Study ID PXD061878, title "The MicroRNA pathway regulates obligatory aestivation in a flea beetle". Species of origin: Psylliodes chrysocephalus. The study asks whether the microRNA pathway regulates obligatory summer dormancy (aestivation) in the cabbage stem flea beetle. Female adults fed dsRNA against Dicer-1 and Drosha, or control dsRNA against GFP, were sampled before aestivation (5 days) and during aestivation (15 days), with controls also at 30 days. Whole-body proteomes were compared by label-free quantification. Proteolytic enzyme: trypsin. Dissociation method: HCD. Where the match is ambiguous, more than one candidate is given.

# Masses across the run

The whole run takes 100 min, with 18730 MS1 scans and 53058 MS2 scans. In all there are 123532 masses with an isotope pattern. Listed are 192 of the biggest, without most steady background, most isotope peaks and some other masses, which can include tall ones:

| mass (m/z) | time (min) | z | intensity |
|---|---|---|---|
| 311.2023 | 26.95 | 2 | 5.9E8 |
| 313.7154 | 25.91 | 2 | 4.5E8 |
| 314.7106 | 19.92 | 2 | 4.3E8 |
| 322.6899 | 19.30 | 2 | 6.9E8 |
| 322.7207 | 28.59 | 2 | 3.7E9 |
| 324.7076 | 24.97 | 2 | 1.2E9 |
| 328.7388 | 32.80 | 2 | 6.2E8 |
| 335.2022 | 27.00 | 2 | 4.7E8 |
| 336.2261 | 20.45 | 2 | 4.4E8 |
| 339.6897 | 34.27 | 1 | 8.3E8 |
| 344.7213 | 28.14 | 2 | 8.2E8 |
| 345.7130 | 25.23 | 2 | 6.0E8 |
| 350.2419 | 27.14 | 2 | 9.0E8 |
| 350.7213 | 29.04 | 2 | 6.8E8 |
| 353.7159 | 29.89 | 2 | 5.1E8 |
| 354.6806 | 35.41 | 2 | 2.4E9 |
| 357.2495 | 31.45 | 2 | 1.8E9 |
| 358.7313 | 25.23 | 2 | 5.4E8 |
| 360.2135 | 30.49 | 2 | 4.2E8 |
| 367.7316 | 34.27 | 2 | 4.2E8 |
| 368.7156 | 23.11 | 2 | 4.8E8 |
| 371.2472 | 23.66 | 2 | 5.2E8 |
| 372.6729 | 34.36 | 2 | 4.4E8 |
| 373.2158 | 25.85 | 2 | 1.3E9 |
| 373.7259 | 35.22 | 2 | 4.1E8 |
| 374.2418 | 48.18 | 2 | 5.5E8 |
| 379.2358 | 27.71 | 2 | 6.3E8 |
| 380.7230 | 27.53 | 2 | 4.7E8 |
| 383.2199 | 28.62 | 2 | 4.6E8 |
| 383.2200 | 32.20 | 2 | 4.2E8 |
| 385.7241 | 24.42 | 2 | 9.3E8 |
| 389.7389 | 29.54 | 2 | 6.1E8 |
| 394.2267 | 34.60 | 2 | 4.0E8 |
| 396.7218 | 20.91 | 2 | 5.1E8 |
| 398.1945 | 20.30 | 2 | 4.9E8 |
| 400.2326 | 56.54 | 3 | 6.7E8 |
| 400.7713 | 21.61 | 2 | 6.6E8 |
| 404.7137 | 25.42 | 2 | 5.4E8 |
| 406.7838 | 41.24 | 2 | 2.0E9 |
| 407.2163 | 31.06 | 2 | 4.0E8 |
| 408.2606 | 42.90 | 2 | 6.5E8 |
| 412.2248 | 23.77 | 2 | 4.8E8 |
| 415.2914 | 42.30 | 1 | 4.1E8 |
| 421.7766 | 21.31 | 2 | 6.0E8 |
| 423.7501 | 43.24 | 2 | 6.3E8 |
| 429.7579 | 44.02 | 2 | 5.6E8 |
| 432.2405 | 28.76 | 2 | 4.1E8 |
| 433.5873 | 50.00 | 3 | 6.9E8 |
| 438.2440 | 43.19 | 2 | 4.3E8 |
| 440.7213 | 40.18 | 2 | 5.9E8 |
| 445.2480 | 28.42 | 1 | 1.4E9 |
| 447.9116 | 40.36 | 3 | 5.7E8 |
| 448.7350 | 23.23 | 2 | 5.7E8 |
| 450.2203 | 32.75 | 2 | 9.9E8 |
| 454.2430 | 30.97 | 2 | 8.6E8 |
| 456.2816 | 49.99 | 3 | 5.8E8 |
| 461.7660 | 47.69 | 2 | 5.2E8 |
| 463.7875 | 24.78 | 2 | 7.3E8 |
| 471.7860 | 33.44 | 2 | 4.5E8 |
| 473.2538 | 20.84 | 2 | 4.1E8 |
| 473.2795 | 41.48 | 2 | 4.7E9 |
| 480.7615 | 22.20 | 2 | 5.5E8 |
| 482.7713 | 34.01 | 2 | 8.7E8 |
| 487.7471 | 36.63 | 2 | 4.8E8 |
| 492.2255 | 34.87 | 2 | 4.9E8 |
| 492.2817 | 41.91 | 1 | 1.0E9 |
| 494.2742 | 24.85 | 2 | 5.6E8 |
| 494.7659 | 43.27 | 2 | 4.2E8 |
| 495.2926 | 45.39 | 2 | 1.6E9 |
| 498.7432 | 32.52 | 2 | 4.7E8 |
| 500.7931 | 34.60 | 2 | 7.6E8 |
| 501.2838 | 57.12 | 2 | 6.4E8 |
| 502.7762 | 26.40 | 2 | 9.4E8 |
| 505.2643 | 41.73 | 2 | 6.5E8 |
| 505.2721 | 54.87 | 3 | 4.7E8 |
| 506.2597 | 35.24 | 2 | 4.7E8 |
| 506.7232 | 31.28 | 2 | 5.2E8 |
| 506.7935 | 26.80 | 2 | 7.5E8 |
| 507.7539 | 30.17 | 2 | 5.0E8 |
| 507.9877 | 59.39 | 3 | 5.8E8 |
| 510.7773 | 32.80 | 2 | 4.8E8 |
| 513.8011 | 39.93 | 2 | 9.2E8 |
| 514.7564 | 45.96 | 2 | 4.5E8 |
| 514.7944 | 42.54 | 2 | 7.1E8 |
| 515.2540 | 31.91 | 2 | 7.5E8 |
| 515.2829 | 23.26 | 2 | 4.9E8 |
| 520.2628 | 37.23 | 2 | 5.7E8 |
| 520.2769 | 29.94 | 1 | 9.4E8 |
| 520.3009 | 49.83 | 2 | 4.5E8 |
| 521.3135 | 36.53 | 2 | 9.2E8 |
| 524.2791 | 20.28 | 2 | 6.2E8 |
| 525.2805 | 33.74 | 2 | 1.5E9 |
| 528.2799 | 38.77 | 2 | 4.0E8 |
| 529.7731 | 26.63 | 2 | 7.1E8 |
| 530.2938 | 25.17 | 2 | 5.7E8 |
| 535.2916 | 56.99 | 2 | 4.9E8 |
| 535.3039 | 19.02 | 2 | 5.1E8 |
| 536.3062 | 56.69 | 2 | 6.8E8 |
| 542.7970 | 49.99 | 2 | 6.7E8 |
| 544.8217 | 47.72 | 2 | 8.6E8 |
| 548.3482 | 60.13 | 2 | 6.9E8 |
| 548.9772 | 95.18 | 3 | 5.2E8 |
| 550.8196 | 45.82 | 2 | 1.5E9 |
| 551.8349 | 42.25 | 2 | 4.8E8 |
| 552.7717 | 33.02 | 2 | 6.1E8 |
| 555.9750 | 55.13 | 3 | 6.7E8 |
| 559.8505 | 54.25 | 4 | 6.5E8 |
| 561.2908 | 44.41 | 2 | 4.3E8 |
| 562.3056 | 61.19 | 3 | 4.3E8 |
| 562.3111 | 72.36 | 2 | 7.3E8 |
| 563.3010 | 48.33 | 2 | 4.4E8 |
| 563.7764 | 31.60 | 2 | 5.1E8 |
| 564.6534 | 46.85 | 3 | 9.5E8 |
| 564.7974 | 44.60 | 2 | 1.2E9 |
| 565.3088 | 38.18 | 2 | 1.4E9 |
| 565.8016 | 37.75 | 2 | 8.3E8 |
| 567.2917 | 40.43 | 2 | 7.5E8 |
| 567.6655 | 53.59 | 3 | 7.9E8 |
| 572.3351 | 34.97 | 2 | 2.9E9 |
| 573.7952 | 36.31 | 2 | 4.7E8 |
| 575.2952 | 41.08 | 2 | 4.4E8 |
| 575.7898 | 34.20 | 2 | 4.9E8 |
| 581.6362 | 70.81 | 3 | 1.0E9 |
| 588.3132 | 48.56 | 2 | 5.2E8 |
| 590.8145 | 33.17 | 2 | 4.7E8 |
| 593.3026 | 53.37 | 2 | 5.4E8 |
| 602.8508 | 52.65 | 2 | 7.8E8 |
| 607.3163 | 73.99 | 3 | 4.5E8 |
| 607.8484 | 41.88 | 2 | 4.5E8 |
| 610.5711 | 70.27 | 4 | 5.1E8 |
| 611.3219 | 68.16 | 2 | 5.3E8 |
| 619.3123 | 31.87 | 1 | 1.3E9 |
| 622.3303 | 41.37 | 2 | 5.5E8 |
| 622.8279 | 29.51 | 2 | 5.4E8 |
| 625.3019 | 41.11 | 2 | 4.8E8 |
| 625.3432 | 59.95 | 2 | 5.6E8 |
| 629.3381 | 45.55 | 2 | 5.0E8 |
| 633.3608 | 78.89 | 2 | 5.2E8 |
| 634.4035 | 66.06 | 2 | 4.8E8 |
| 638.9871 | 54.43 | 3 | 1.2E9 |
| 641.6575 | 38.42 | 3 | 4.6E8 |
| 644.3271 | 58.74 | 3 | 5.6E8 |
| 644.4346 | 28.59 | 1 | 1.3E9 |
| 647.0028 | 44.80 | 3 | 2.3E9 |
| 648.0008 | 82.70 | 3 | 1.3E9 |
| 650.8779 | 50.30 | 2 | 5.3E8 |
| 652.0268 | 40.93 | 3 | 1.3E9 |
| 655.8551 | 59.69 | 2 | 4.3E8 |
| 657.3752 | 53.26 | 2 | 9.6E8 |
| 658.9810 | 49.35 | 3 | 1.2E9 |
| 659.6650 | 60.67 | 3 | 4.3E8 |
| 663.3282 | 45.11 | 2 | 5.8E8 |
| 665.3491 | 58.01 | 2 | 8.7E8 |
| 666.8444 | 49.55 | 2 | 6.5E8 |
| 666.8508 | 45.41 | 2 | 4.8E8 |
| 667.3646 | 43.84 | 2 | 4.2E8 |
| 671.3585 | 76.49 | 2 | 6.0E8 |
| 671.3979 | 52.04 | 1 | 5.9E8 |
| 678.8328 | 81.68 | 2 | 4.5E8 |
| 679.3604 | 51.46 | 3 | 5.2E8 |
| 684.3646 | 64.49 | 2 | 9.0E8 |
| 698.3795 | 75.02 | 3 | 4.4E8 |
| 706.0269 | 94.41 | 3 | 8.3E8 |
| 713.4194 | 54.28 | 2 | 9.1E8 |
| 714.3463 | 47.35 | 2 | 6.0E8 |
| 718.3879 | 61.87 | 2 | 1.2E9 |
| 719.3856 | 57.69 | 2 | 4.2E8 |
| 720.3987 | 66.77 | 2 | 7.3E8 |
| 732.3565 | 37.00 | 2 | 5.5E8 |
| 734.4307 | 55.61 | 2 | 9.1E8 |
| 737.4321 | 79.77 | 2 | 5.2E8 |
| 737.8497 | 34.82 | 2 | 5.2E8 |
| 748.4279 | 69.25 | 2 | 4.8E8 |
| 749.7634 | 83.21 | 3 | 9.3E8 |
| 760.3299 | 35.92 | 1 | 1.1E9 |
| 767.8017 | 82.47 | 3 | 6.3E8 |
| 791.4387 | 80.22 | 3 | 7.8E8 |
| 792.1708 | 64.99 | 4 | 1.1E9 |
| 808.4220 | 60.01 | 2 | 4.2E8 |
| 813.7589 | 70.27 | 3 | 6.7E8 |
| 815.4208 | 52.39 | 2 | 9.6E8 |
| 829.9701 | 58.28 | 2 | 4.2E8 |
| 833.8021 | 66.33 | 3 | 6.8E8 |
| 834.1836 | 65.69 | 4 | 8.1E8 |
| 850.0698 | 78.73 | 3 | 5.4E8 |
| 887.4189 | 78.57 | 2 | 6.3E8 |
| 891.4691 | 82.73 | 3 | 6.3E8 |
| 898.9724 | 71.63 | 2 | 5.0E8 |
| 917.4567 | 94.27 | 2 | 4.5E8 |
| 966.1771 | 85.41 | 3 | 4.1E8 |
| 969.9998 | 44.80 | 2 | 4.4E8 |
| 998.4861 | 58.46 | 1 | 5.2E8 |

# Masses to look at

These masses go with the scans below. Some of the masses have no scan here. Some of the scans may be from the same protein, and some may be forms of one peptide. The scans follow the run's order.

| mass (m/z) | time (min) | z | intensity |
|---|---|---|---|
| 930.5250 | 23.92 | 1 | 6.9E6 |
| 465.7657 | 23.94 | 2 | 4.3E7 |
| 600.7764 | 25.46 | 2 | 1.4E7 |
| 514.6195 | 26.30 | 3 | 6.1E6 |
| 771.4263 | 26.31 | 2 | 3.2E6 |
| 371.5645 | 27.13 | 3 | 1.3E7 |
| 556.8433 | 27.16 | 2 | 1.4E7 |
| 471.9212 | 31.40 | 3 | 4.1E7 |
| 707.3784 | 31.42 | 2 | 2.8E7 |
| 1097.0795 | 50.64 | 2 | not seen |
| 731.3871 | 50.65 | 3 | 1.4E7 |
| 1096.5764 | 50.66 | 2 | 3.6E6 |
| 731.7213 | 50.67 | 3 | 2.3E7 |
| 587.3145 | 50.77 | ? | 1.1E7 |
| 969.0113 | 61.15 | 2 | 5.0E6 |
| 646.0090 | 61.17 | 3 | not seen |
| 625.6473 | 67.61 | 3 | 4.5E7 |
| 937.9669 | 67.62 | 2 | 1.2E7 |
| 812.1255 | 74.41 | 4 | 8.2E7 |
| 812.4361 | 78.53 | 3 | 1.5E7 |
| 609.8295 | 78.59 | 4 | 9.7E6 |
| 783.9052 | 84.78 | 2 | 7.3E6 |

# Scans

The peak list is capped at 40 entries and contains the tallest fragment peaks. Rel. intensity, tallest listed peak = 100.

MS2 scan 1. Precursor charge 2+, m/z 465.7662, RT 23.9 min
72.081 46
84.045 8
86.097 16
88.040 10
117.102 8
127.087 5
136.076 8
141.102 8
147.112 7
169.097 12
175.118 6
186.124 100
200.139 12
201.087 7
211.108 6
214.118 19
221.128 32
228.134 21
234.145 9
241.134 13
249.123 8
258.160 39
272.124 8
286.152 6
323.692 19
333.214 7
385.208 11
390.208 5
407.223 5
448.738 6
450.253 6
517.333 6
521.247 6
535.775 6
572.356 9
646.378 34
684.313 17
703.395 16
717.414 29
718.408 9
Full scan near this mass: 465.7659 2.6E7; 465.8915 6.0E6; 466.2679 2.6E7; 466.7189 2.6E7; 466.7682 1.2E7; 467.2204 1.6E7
Peak identities:
y1 +K: 147.112
y2 +S: 234.145
y3 +V: 333.214
y5 +AL: 517.333
y6 +E: 646.378
y6++: 323.692
y7 +A: 717.414
b2 +NV: 214.118
a2: 186.124
internal AE: 201.087
internal AEA: 272.124
internal AEAL: 385.208
imm(V): 72.081
imm(E-H2O): 84.045
imm(L/I): 86.097
Putative peptide: NVAEALVSK
Confidence in the match: very likely
Other possibilities: none
From: Staphylococcal nuclease domain-containing protein 1 (PSYICH_LOCUS7864, A0A9P0CYG5)

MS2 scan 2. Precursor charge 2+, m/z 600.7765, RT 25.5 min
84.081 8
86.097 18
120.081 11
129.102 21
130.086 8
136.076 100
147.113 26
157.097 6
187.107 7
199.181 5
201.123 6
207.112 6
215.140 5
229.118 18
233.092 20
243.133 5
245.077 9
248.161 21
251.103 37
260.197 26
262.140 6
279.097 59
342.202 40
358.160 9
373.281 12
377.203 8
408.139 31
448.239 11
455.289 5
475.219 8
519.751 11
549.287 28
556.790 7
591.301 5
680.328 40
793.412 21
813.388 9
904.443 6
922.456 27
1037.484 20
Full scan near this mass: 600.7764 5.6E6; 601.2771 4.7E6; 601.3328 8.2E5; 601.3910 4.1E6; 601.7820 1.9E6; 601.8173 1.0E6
Peak identities:
y1 +K: 147.113
y2 +T: 248.161
y3 +E: 377.203
y4 +A: 448.239
y5 +T: 549.287
y6 +M: 680.328
y7 +L: 793.412
y8 +E: 922.456
y9 +D: 1037.484
b2 +YD: 279.097
b3 +E: 408.139
y1-H2O: 129.102
y1-NH3: 130.086
y8-H2O: 904.443
a2: 251.103
internal EL-CO: 215.140
internal EL: 243.133
internal DE: 245.077
internal DEL: 358.160
internal ELMT: 475.219
imm(K-NH3): 84.081
imm(L/I): 86.097
imm(Y): 136.076
Putative peptide: YDELMTAETK
Confidence in the match: near certain
Other possibilities: none
From: Staphylococcal nuclease domain-containing protein 1 (PSYICH_LOCUS7864, A0A9P0CYG5)

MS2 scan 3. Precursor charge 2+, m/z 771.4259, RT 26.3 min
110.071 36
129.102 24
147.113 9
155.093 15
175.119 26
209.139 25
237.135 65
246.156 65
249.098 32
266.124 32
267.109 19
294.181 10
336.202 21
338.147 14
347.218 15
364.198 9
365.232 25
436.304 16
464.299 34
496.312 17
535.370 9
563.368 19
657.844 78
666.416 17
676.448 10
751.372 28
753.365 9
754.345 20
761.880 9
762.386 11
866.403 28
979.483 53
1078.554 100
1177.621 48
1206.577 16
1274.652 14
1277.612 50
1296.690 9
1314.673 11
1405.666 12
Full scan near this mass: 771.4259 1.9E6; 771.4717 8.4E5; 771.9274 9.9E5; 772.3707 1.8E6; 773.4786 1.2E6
Peak identities:
y1 +R: 175.119
y2 +A: 246.156
y6: 751.372
y7 +D: 866.403
y8 +I: 979.483
y9 +V: 1078.554
y10 +V: 1177.621
y11 +H: 1314.673
y11++: 657.844
b3 +KVH: 365.232
b4 +V: 464.299
b5 +V: 563.368
b6 +I: 676.448
b11: 1296.690
b3-H2O: 347.218
a4: 436.304
a5: 535.370
internal VH-CO: 209.139
internal VH: 237.135
internal VHV: 336.202
imm(H): 110.071
Putative peptide: KVHVVIDYVQDAR
Confidence in the match: near certain
Other possibilities: none
From: Staphylococcal nuclease domain-containing protein 1 (PSYICH_LOCUS7864, A0A9P0CYG5)

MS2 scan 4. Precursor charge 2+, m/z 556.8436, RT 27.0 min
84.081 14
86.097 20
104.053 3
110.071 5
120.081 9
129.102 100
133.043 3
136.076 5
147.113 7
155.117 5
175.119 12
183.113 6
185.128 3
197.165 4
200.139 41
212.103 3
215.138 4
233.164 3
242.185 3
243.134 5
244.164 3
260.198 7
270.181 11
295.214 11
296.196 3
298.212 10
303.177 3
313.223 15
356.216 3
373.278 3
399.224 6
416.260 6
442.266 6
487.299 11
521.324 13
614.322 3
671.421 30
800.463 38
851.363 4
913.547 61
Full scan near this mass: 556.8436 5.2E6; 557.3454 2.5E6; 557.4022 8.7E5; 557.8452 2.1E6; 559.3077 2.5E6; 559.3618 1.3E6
Peak identities:
y1 +R: 175.119
y2 +Q: 303.177
y3 +L: 416.260
y4 +A: 487.299
y6 +LA: 671.421
y7 +E: 800.463
y8 +L: 913.547
y9++ +K: 521.324
b2 +AK: 200.139
b3 +L: 313.223
b4 +E: 442.266
b2-NH3: 183.113
b3-H2O: 295.214
b3-NH3: 296.196
internal LA: 185.128
internal LE-CO: 215.138
internal KL: 242.185
internal LE: 243.134
internal LEL: 356.216
imm(K-NH3): 84.081
imm(L/I): 86.097
Putative peptide: AKLELAALQR
Confidence in the match: near certain
Other possibilities: none
From: Staphylococcal nuclease domain-containing protein 1 (PSYICH_LOCUS7864, A0A9P0CYG5)

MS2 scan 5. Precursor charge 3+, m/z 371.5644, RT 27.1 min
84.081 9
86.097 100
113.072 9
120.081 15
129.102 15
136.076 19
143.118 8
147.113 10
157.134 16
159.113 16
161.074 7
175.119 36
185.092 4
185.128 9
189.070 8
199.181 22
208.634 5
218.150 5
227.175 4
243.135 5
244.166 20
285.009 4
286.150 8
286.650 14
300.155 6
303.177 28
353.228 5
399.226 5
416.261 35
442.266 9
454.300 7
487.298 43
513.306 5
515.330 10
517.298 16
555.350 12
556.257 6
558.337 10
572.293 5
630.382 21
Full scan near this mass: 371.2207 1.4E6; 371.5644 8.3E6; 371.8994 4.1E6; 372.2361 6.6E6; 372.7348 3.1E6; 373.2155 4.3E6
The same neutral mass as scan 4, in a different charge state and at about the same time. The peaks in common include that scan's b4, y1, y2, y3 and y4.
Peak identities:
y1 +R: 175.119
y2 +Q: 303.177
y3 +L: 416.261
y3++: 208.634
y4 +A: 487.298
y5 +A: 558.337
b4: 442.266
b5 +L: 555.350
y2-NH3: 286.150
internal LA-CO: 157.134
internal LA: 185.128
internal LE: 243.135
imm(K-NH3): 84.081
imm(L/I): 86.097
Putative peptide: AKLELAALQR
Confidence in the match: near certain
Other possibilities: none
From: Staphylococcal nuclease domain-containing protein 1 (PSYICH_LOCUS7864, A0A9P0CYG5)

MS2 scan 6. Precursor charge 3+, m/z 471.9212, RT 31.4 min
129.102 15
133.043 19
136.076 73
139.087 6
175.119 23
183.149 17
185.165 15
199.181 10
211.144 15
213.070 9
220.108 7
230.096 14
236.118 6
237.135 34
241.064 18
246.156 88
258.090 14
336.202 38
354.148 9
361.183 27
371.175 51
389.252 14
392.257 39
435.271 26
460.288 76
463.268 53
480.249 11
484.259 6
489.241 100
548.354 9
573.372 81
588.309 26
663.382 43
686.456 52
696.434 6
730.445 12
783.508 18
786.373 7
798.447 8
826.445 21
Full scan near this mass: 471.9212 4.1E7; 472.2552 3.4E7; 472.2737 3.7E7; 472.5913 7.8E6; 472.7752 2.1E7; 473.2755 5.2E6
Against scan 3, the neutral mass is about 128.10 Da lighter. Shared peaks include scan 3's y1 and y2. Moved by the same mass: scan 3's b3 to 237.135 (b2 here), b4 to 336.202 (b3 here), b5 to 435.271 (b4 here), b6 to 548.354 (b5 here).
Peak identities:
y1 +R: 175.119
y2 +A: 246.156
y3 +D: 361.183
y4 +Q: 489.241
y5 +V: 588.309
b2 +VH: 237.135
b3 +V: 336.202
b4 +V: 435.271
b5 +I: 548.354
b6 +D: 663.382
b7 +Y: 826.445
y4-H2O++: 236.118
a7: 798.447
imm(Y): 136.076
Putative peptide: VHVVIDYVQDAR
Confidence in the match: near certain
Other possibilities: none
From: Staphylococcal nuclease domain-containing protein 1 (PSYICH_LOCUS7864, A0A9P0CYG5)

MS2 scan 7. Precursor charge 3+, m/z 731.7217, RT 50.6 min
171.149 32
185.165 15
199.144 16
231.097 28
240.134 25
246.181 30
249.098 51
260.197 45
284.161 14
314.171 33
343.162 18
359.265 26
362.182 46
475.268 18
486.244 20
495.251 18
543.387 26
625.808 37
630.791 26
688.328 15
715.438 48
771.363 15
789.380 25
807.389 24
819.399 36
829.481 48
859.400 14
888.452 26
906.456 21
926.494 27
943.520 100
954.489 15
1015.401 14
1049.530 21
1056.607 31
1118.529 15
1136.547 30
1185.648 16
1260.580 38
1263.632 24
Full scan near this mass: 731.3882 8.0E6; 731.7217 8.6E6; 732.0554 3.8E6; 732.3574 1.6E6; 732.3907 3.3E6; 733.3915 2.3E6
Peak identities:
y2 +LK: 260.197
y3 +V: 359.265
y5 +AL: 543.387
y7 +GD: 715.438
y8 +N: 829.481
y9 +N: 943.520
y10 +I: 1056.607
y11 +E: 1185.648
b7: 807.389
b8 +V: 906.456
b10 +TE: 1136.547
y9-NH3: 926.494
b2-H2O: 240.134
b6-H2O: 688.328
b7-H2O: 789.380
b8-H2O: 888.452
b9-H2O++: 495.251
b10-H2O: 1118.529
internal TE: 231.097
Putative peptide: EKEFTATVTEINNGDALVLK isolated at M+1
Confidence in the match: near certain
Other possibilities: none
From: Staphylococcal nuclease domain-containing protein 1 (PSYICH_LOCUS7864, A0A9P0CYG5)

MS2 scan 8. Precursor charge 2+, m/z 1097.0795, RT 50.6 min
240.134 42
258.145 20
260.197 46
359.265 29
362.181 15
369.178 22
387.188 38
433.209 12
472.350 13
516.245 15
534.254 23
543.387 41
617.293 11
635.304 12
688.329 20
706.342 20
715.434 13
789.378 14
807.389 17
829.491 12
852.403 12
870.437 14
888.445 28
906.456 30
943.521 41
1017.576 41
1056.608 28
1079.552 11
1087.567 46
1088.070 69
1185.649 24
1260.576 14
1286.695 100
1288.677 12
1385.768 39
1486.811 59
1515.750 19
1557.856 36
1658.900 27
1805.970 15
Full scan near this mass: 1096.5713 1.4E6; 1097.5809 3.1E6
Peak identities:
y2 +LK: 260.197
y3 +V: 359.265
y4 +L: 472.350
y5 +A: 543.387
y7 +GD: 715.434
y9 +NN: 943.521
y10 +I: 1056.608
y11 +E: 1185.649
y12 +T: 1286.695
y13 +V: 1385.768
y14 +T: 1486.811
y15 +A: 1557.856
y16 +T: 1658.900
y17 +F: 1805.970
b2 +EK: 258.145
b3 +E: 387.188
b4 +F: 534.254
b5 +T: 635.304
b6 +A: 706.342
b7 +T: 807.389
b8 +V: 906.456
b2-H2O: 240.134
b3-H2O: 369.178
b4-H2O: 516.245
b5-H2O: 617.293
b6-H2O: 688.329
b7-H2O: 789.378
b8-H2O: 888.445
precursor-H2O++: 1087.567
precursor-NH3++: 1088.070
Putative peptide: EKEFTATVTEINNGDALVLK isolated at M+1
Confidence in the match: near certain
Other possibilities: none
From: Staphylococcal nuclease domain-containing protein 1 (PSYICH_LOCUS7864, A0A9P0CYG5)

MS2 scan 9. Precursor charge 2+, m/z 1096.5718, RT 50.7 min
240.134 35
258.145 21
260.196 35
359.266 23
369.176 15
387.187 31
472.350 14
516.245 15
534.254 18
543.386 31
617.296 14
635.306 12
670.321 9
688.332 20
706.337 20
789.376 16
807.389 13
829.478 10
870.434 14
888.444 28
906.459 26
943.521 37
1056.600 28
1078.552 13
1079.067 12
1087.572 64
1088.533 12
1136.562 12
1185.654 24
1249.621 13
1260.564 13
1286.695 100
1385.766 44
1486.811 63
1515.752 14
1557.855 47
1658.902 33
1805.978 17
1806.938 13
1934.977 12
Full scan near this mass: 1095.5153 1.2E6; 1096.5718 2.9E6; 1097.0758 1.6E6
Peak identities:
y2 +LK: 260.196
y3 +V: 359.266
y4 +L: 472.350
y5 +A: 543.386
y8 +NGD: 829.478
y9 +N: 943.521
y10 +I: 1056.600
y11 +E: 1185.654
y12 +T: 1286.695
y13 +V: 1385.766
y14 +T: 1486.811
y15 +A: 1557.855
y16 +T: 1658.902
y17 +F: 1805.978
b2 +EK: 258.145
b3 +E: 387.187
b4 +F: 534.254
b5 +T: 635.306
b6 +A: 706.337
b7 +T: 807.389
b8 +V: 906.459
b10 +TE: 1136.562
b11 +I: 1249.621
b2-H2O: 240.134
b3-H2O: 369.176
b4-H2O: 516.245
b5-H2O: 617.296
b6-H2O: 688.332
b7-H2O: 789.376
b8-H2O: 888.444
precursor-H2O++: 1087.572
Putative peptide: EKEFTATVTEINNGDALVLK
Confidence in the match: near certain
Other possibilities: none
From: Staphylococcal nuclease domain-containing protein 1 (PSYICH_LOCUS7864, A0A9P0CYG5)

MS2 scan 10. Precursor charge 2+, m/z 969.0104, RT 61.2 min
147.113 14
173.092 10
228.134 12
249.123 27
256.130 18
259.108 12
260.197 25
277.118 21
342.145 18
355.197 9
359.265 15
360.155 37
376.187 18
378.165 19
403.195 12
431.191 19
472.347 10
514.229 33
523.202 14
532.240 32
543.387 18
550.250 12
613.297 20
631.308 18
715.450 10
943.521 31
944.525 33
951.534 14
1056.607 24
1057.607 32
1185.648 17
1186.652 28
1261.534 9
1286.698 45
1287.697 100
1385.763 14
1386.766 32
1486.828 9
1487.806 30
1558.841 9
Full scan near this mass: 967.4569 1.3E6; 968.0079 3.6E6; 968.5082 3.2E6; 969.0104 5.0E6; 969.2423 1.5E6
Peak identities:
y1 +K: 147.113
y2 +L: 260.197
y3 +V: 359.265
y4 +L: 472.347
y5 +A: 543.387
y9: 943.521
y10 +I: 1056.607
y11 +E: 1185.648
y12 +T: 1286.698
y13 +V: 1385.763
b2 +EF: 277.118
b3 +T: 378.165
b5 +AT: 550.250
b2-H2O: 259.108
b3-H2O: 360.155
b4-H2O: 431.191
b5-H2O: 532.240
b6-H2O: 631.308
a2: 249.123
internal TA: 173.092
internal IN: 228.134
y9 M+1: 944.525
y10 M+1: 1057.607
y11 M+1: 1186.652
y12 M+1: 1287.697
y13 M+1: 1386.766
Putative peptide: EFTATVTEINNGDALVLK isolated at M+2
Confidence in the match: near certain
Other possibilities: none
From: Staphylococcal nuclease domain-containing protein 1 (PSYICH_LOCUS7864, A0A9P0CYG5)

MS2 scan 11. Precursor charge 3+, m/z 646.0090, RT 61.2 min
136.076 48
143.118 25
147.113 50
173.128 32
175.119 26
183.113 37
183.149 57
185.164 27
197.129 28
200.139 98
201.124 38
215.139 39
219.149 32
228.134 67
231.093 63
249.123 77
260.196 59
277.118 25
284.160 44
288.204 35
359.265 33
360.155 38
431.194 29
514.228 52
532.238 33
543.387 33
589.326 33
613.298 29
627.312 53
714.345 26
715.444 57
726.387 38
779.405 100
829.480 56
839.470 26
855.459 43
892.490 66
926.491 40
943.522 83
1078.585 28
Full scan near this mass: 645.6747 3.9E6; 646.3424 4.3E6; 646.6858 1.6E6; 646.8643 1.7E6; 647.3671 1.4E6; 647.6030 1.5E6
Peak identities:
y1 +K: 147.113
y2 +L: 260.196
y3 +V: 359.265
y5 +AL: 543.387
y8 +NGD: 829.480
y9 +N: 943.522
b2 +EF: 277.118
y9-NH3: 926.491
b3-H2O: 360.155
b4-H2O: 431.194
b5-H2O: 532.238
a2: 249.123
Putative peptide: EFTATVTEINNGDALVLK isolated at M+1
Confidence in the match: very likely
Other possibilities: none
From: Staphylococcal nuclease domain-containing protein 1 (PSYICH_LOCUS7864, A0A9P0CYG5)

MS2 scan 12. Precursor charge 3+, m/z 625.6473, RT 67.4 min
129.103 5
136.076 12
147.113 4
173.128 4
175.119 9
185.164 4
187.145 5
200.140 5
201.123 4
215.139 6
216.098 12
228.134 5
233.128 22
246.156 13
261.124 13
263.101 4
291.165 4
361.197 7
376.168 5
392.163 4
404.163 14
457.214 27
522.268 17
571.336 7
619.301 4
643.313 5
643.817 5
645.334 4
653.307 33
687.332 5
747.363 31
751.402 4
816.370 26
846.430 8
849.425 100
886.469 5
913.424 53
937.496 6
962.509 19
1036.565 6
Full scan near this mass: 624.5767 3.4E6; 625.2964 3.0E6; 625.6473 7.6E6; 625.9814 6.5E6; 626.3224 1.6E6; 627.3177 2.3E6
Peak identities:
y1 +R: 175.119
y2 +A: 246.156
y4 +FE: 522.268
y5 +M: 653.307
y6 +Y: 816.370
y7 +P: 913.424
y7++: 457.214
b3 +GFR: 361.197
b5 +PL: 571.336
b7 +YD: 849.425
b8 +I: 962.509
internal PY-CO: 233.128
internal PY: 261.124
internal PYM: 392.163
imm(Y): 136.076
Putative peptide: GFRPLYDIPYMFEAR
Confidence in the match: near certain
Other possibilities: none
From: Staphylococcal nuclease domain-containing protein 1 (PSYICH_LOCUS7864, A0A9P0CYG5)

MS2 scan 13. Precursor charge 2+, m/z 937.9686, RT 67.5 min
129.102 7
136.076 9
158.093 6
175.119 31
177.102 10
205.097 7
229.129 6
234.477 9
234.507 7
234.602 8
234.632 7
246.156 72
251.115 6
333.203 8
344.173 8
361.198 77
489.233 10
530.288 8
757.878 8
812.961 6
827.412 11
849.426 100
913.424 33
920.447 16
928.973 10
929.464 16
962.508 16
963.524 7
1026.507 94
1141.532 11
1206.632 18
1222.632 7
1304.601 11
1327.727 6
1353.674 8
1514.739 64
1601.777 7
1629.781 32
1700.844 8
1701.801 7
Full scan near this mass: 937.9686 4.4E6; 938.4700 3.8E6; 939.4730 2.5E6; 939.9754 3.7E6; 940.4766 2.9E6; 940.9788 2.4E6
The same neutral mass as scan 12, in a different charge state and at about the same time. Recurring here: that scan's b3, b7, b8, y1, y2 and y7.
Peak identities:
y1 +R: 175.119
y2 +A: 246.156
y7: 913.424
y8 +I: 1026.507
y9 +D: 1141.532
y10 +Y: 1304.601
y12 +PL: 1514.739
y12++: 757.878
b2 +GF: 205.097
b3 +R: 361.198
b7: 849.426
b8 +I: 962.508
b9++ +P: 530.288
b10 +Y: 1222.632
b11 +M: 1353.674
b13 +FE: 1629.781
y1-NH3: 158.093
y2-NH3: 229.129
y13-NH3++: 827.412
b3-NH3: 344.173
a2: 177.102
a3: 333.203
a13: 1601.777
precursor-H2O++: 928.973
precursor-NH3++: 929.464
internal PLYD: 489.233
imm(Y): 136.076
Putative peptide: GFRPLYDIPYMFEAR
Confidence in the match: near certain
Other possibilities: none
From: Staphylococcal nuclease domain-containing protein 1 (PSYICH_LOCUS7864, A0A9P0CYG5)

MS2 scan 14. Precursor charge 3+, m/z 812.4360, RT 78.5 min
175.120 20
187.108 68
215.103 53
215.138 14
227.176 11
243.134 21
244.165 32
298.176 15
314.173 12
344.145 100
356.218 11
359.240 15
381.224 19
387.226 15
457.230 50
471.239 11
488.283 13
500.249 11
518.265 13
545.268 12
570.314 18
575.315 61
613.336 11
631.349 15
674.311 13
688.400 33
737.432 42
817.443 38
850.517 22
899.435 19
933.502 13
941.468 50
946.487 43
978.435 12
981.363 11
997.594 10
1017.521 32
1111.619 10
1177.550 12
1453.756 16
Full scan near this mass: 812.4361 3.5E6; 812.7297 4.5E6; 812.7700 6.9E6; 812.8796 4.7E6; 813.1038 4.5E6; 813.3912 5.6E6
Peak identities:
y2 +PK: 244.165
y3 +H: 381.224
y7: 737.432
y8 +I: 850.517
y10 +NF: 1111.619
y11++ +N: 613.336
y13 +NN: 1453.756
y17++: 933.502
b2 +DV: 215.103
b3 +E: 344.145
b4 +I: 457.230
b5 +I: 570.314
a2: 187.108
internal EI-CO: 215.138
internal II: 227.176
internal EI: 243.134
internal LEA: 314.173
internal EII: 356.218
Putative peptide: DVEIILEAVNNNNFIGTVVHPK
Confidence in the match: near certain
Other possibilities: none
From: Staphylococcal nuclease domain-containing protein 1 (PSYICH_LOCUS7864, A0A9P0CYG5)

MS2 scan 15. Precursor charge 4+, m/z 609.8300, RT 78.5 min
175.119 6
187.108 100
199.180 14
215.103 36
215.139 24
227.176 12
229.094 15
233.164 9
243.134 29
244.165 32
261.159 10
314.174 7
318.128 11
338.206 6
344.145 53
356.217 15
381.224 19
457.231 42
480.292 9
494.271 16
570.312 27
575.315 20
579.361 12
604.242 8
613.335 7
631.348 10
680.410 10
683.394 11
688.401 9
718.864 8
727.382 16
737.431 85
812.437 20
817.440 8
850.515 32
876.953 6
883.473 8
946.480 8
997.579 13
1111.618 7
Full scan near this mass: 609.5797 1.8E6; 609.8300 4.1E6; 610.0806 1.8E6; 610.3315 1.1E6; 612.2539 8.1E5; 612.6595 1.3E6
Peak identities:
y2 +PK: 244.165
y3 +H: 381.224
y4 +V: 480.292
y5 +V: 579.361
y6 +T: 680.410
y7 +G: 737.431
y8 +I: 850.515
y9 +F: 997.579
y10 +N: 1111.618
y11++ +N: 613.335
y13++ +NN: 727.382
y16++ +EAV: 876.953
b2 +DV: 215.103
b3 +E: 344.145
b4 +I: 457.231
b5 +I: 570.312
b6 +L: 683.394
b7 +E: 812.437
b8 +A: 883.473
y13-NH3++: 718.864
a2: 187.108
internal II-CO: 199.180
internal EI-CO: 215.139
internal II: 227.176
internal NN: 229.094
internal FI-CO: 233.164
internal EI: 243.134
internal FI: 261.159
internal EII-H2O: 338.206
internal EII: 356.217
Putative peptide: DVEIILEAVNNNNFIGTVVHPK isolated at M+1
Confidence in the match: near certain
Other possibilities: none
From: Staphylococcal nuclease domain-containing protein 1 (PSYICH_LOCUS7864, A0A9P0CYG5)

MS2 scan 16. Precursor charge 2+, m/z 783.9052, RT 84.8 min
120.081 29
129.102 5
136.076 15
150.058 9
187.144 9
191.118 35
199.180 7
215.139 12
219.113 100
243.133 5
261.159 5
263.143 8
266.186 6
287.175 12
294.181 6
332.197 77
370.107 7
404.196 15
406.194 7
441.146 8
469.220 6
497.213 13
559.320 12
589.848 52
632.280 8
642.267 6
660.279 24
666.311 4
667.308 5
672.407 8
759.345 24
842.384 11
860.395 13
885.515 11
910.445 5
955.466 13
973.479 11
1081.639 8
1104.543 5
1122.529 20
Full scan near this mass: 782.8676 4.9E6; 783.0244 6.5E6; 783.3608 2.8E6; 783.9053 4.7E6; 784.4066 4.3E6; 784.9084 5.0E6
Peak identities:
y1 +M: 150.058
y2 +L: 263.143
y7: 910.445
y9 +PD: 1122.529
b2 +AF: 219.113
b3 +L: 332.197
b9: 1104.543
a2: 191.118
internal TL-CO: 187.144
internal TL: 215.139
internal FL: 261.159
internal PDFH: 497.213
internal PDFHY: 660.279
internal PDFHYV: 759.345
imm(F): 120.081
imm(Y): 136.076
Putative peptide: AFLLPDFHYVTLM
Confidence in the match: near certain
Other possibilities: none
From: Staphylococcal nuclease domain-containing protein 1 (PSYICH_LOCUS7864, A0A9P0CYG5)

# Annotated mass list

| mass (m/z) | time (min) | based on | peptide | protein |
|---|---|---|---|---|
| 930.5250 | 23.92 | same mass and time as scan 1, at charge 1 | NVAEALVSK | Staphylococcal nuclease domain-containing protein 1 (A0A9P0CYG5) |
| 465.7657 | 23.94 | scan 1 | NVAEALVSK | Staphylococcal nuclease domain-containing protein 1 (A0A9P0CYG5) |
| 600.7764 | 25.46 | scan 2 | YDELMTAETK | Staphylococcal nuclease domain-containing protein 1 (A0A9P0CYG5) |
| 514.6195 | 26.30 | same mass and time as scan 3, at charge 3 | KVHVVIDYVQDAR | Staphylococcal nuclease domain-containing protein 1 (A0A9P0CYG5) |
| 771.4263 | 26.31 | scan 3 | KVHVVIDYVQDAR | Staphylococcal nuclease domain-containing protein 1 (A0A9P0CYG5) |
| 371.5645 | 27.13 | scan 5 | AKLELAALQR | Staphylococcal nuclease domain-containing protein 1 (A0A9P0CYG5) |
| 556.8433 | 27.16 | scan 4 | AKLELAALQR | Staphylococcal nuclease domain-containing protein 1 (A0A9P0CYG5) |
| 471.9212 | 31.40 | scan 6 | VHVVIDYVQDAR | Staphylococcal nuclease domain-containing protein 1 (A0A9P0CYG5) |
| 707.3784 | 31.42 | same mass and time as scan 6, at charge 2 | VHVVIDYVQDAR | Staphylococcal nuclease domain-containing protein 1 (A0A9P0CYG5) |
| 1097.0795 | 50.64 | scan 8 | EKEFTATVTEINNGDALVLK isolated at M+1 | Staphylococcal nuclease domain-containing protein 1 (A0A9P0CYG5) |
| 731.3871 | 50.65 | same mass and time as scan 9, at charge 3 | EKEFTATVTEINNGDALVLK | Staphylococcal nuclease domain-containing protein 1 (A0A9P0CYG5) |
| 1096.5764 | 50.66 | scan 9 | EKEFTATVTEINNGDALVLK | Staphylococcal nuclease domain-containing protein 1 (A0A9P0CYG5) |
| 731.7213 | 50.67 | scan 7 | EKEFTATVTEINNGDALVLK isolated at M+1 | Staphylococcal nuclease domain-containing protein 1 (A0A9P0CYG5) |
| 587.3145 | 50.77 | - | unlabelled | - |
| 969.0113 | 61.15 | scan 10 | EFTATVTEINNGDALVLK isolated at M+2 | Staphylococcal nuclease domain-containing protein 1 (A0A9P0CYG5) |
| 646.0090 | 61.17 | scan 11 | EFTATVTEINNGDALVLK isolated at M+1 | Staphylococcal nuclease domain-containing protein 1 (A0A9P0CYG5) |
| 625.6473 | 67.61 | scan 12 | GFRPLYDIPYMFEAR | Staphylococcal nuclease domain-containing protein 1 (A0A9P0CYG5) |
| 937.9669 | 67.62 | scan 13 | GFRPLYDIPYMFEAR | Staphylococcal nuclease domain-containing protein 1 (A0A9P0CYG5) |
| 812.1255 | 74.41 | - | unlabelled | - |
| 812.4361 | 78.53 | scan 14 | DVEIILEAVNNNNFIGTVVHPK | Staphylococcal nuclease domain-containing protein 1 (A0A9P0CYG5) |
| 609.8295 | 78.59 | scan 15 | DVEIILEAVNNNNFIGTVVHPK isolated at M+1 | Staphylococcal nuclease domain-containing protein 1 (A0A9P0CYG5) |
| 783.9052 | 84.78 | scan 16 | AFLLPDFHYVTLM | Staphylococcal nuclease domain-containing protein 1 (A0A9P0CYG5) |

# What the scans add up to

- Scans 1, 2, 3, 4, 5, 6, 7, 8, 9, 10, 11, 12, 13, 14, 15 and 16: 10 peptides of Staphylococcal nuclease domain-containing protein 1 (PSYICH_LOCUS7864, A0A9P0CYG5). These scans cover residues 199-211, 252-273, 332-351, 387-401, 412-424, 441-449, 468-477 and 504-513 of its 899 residues.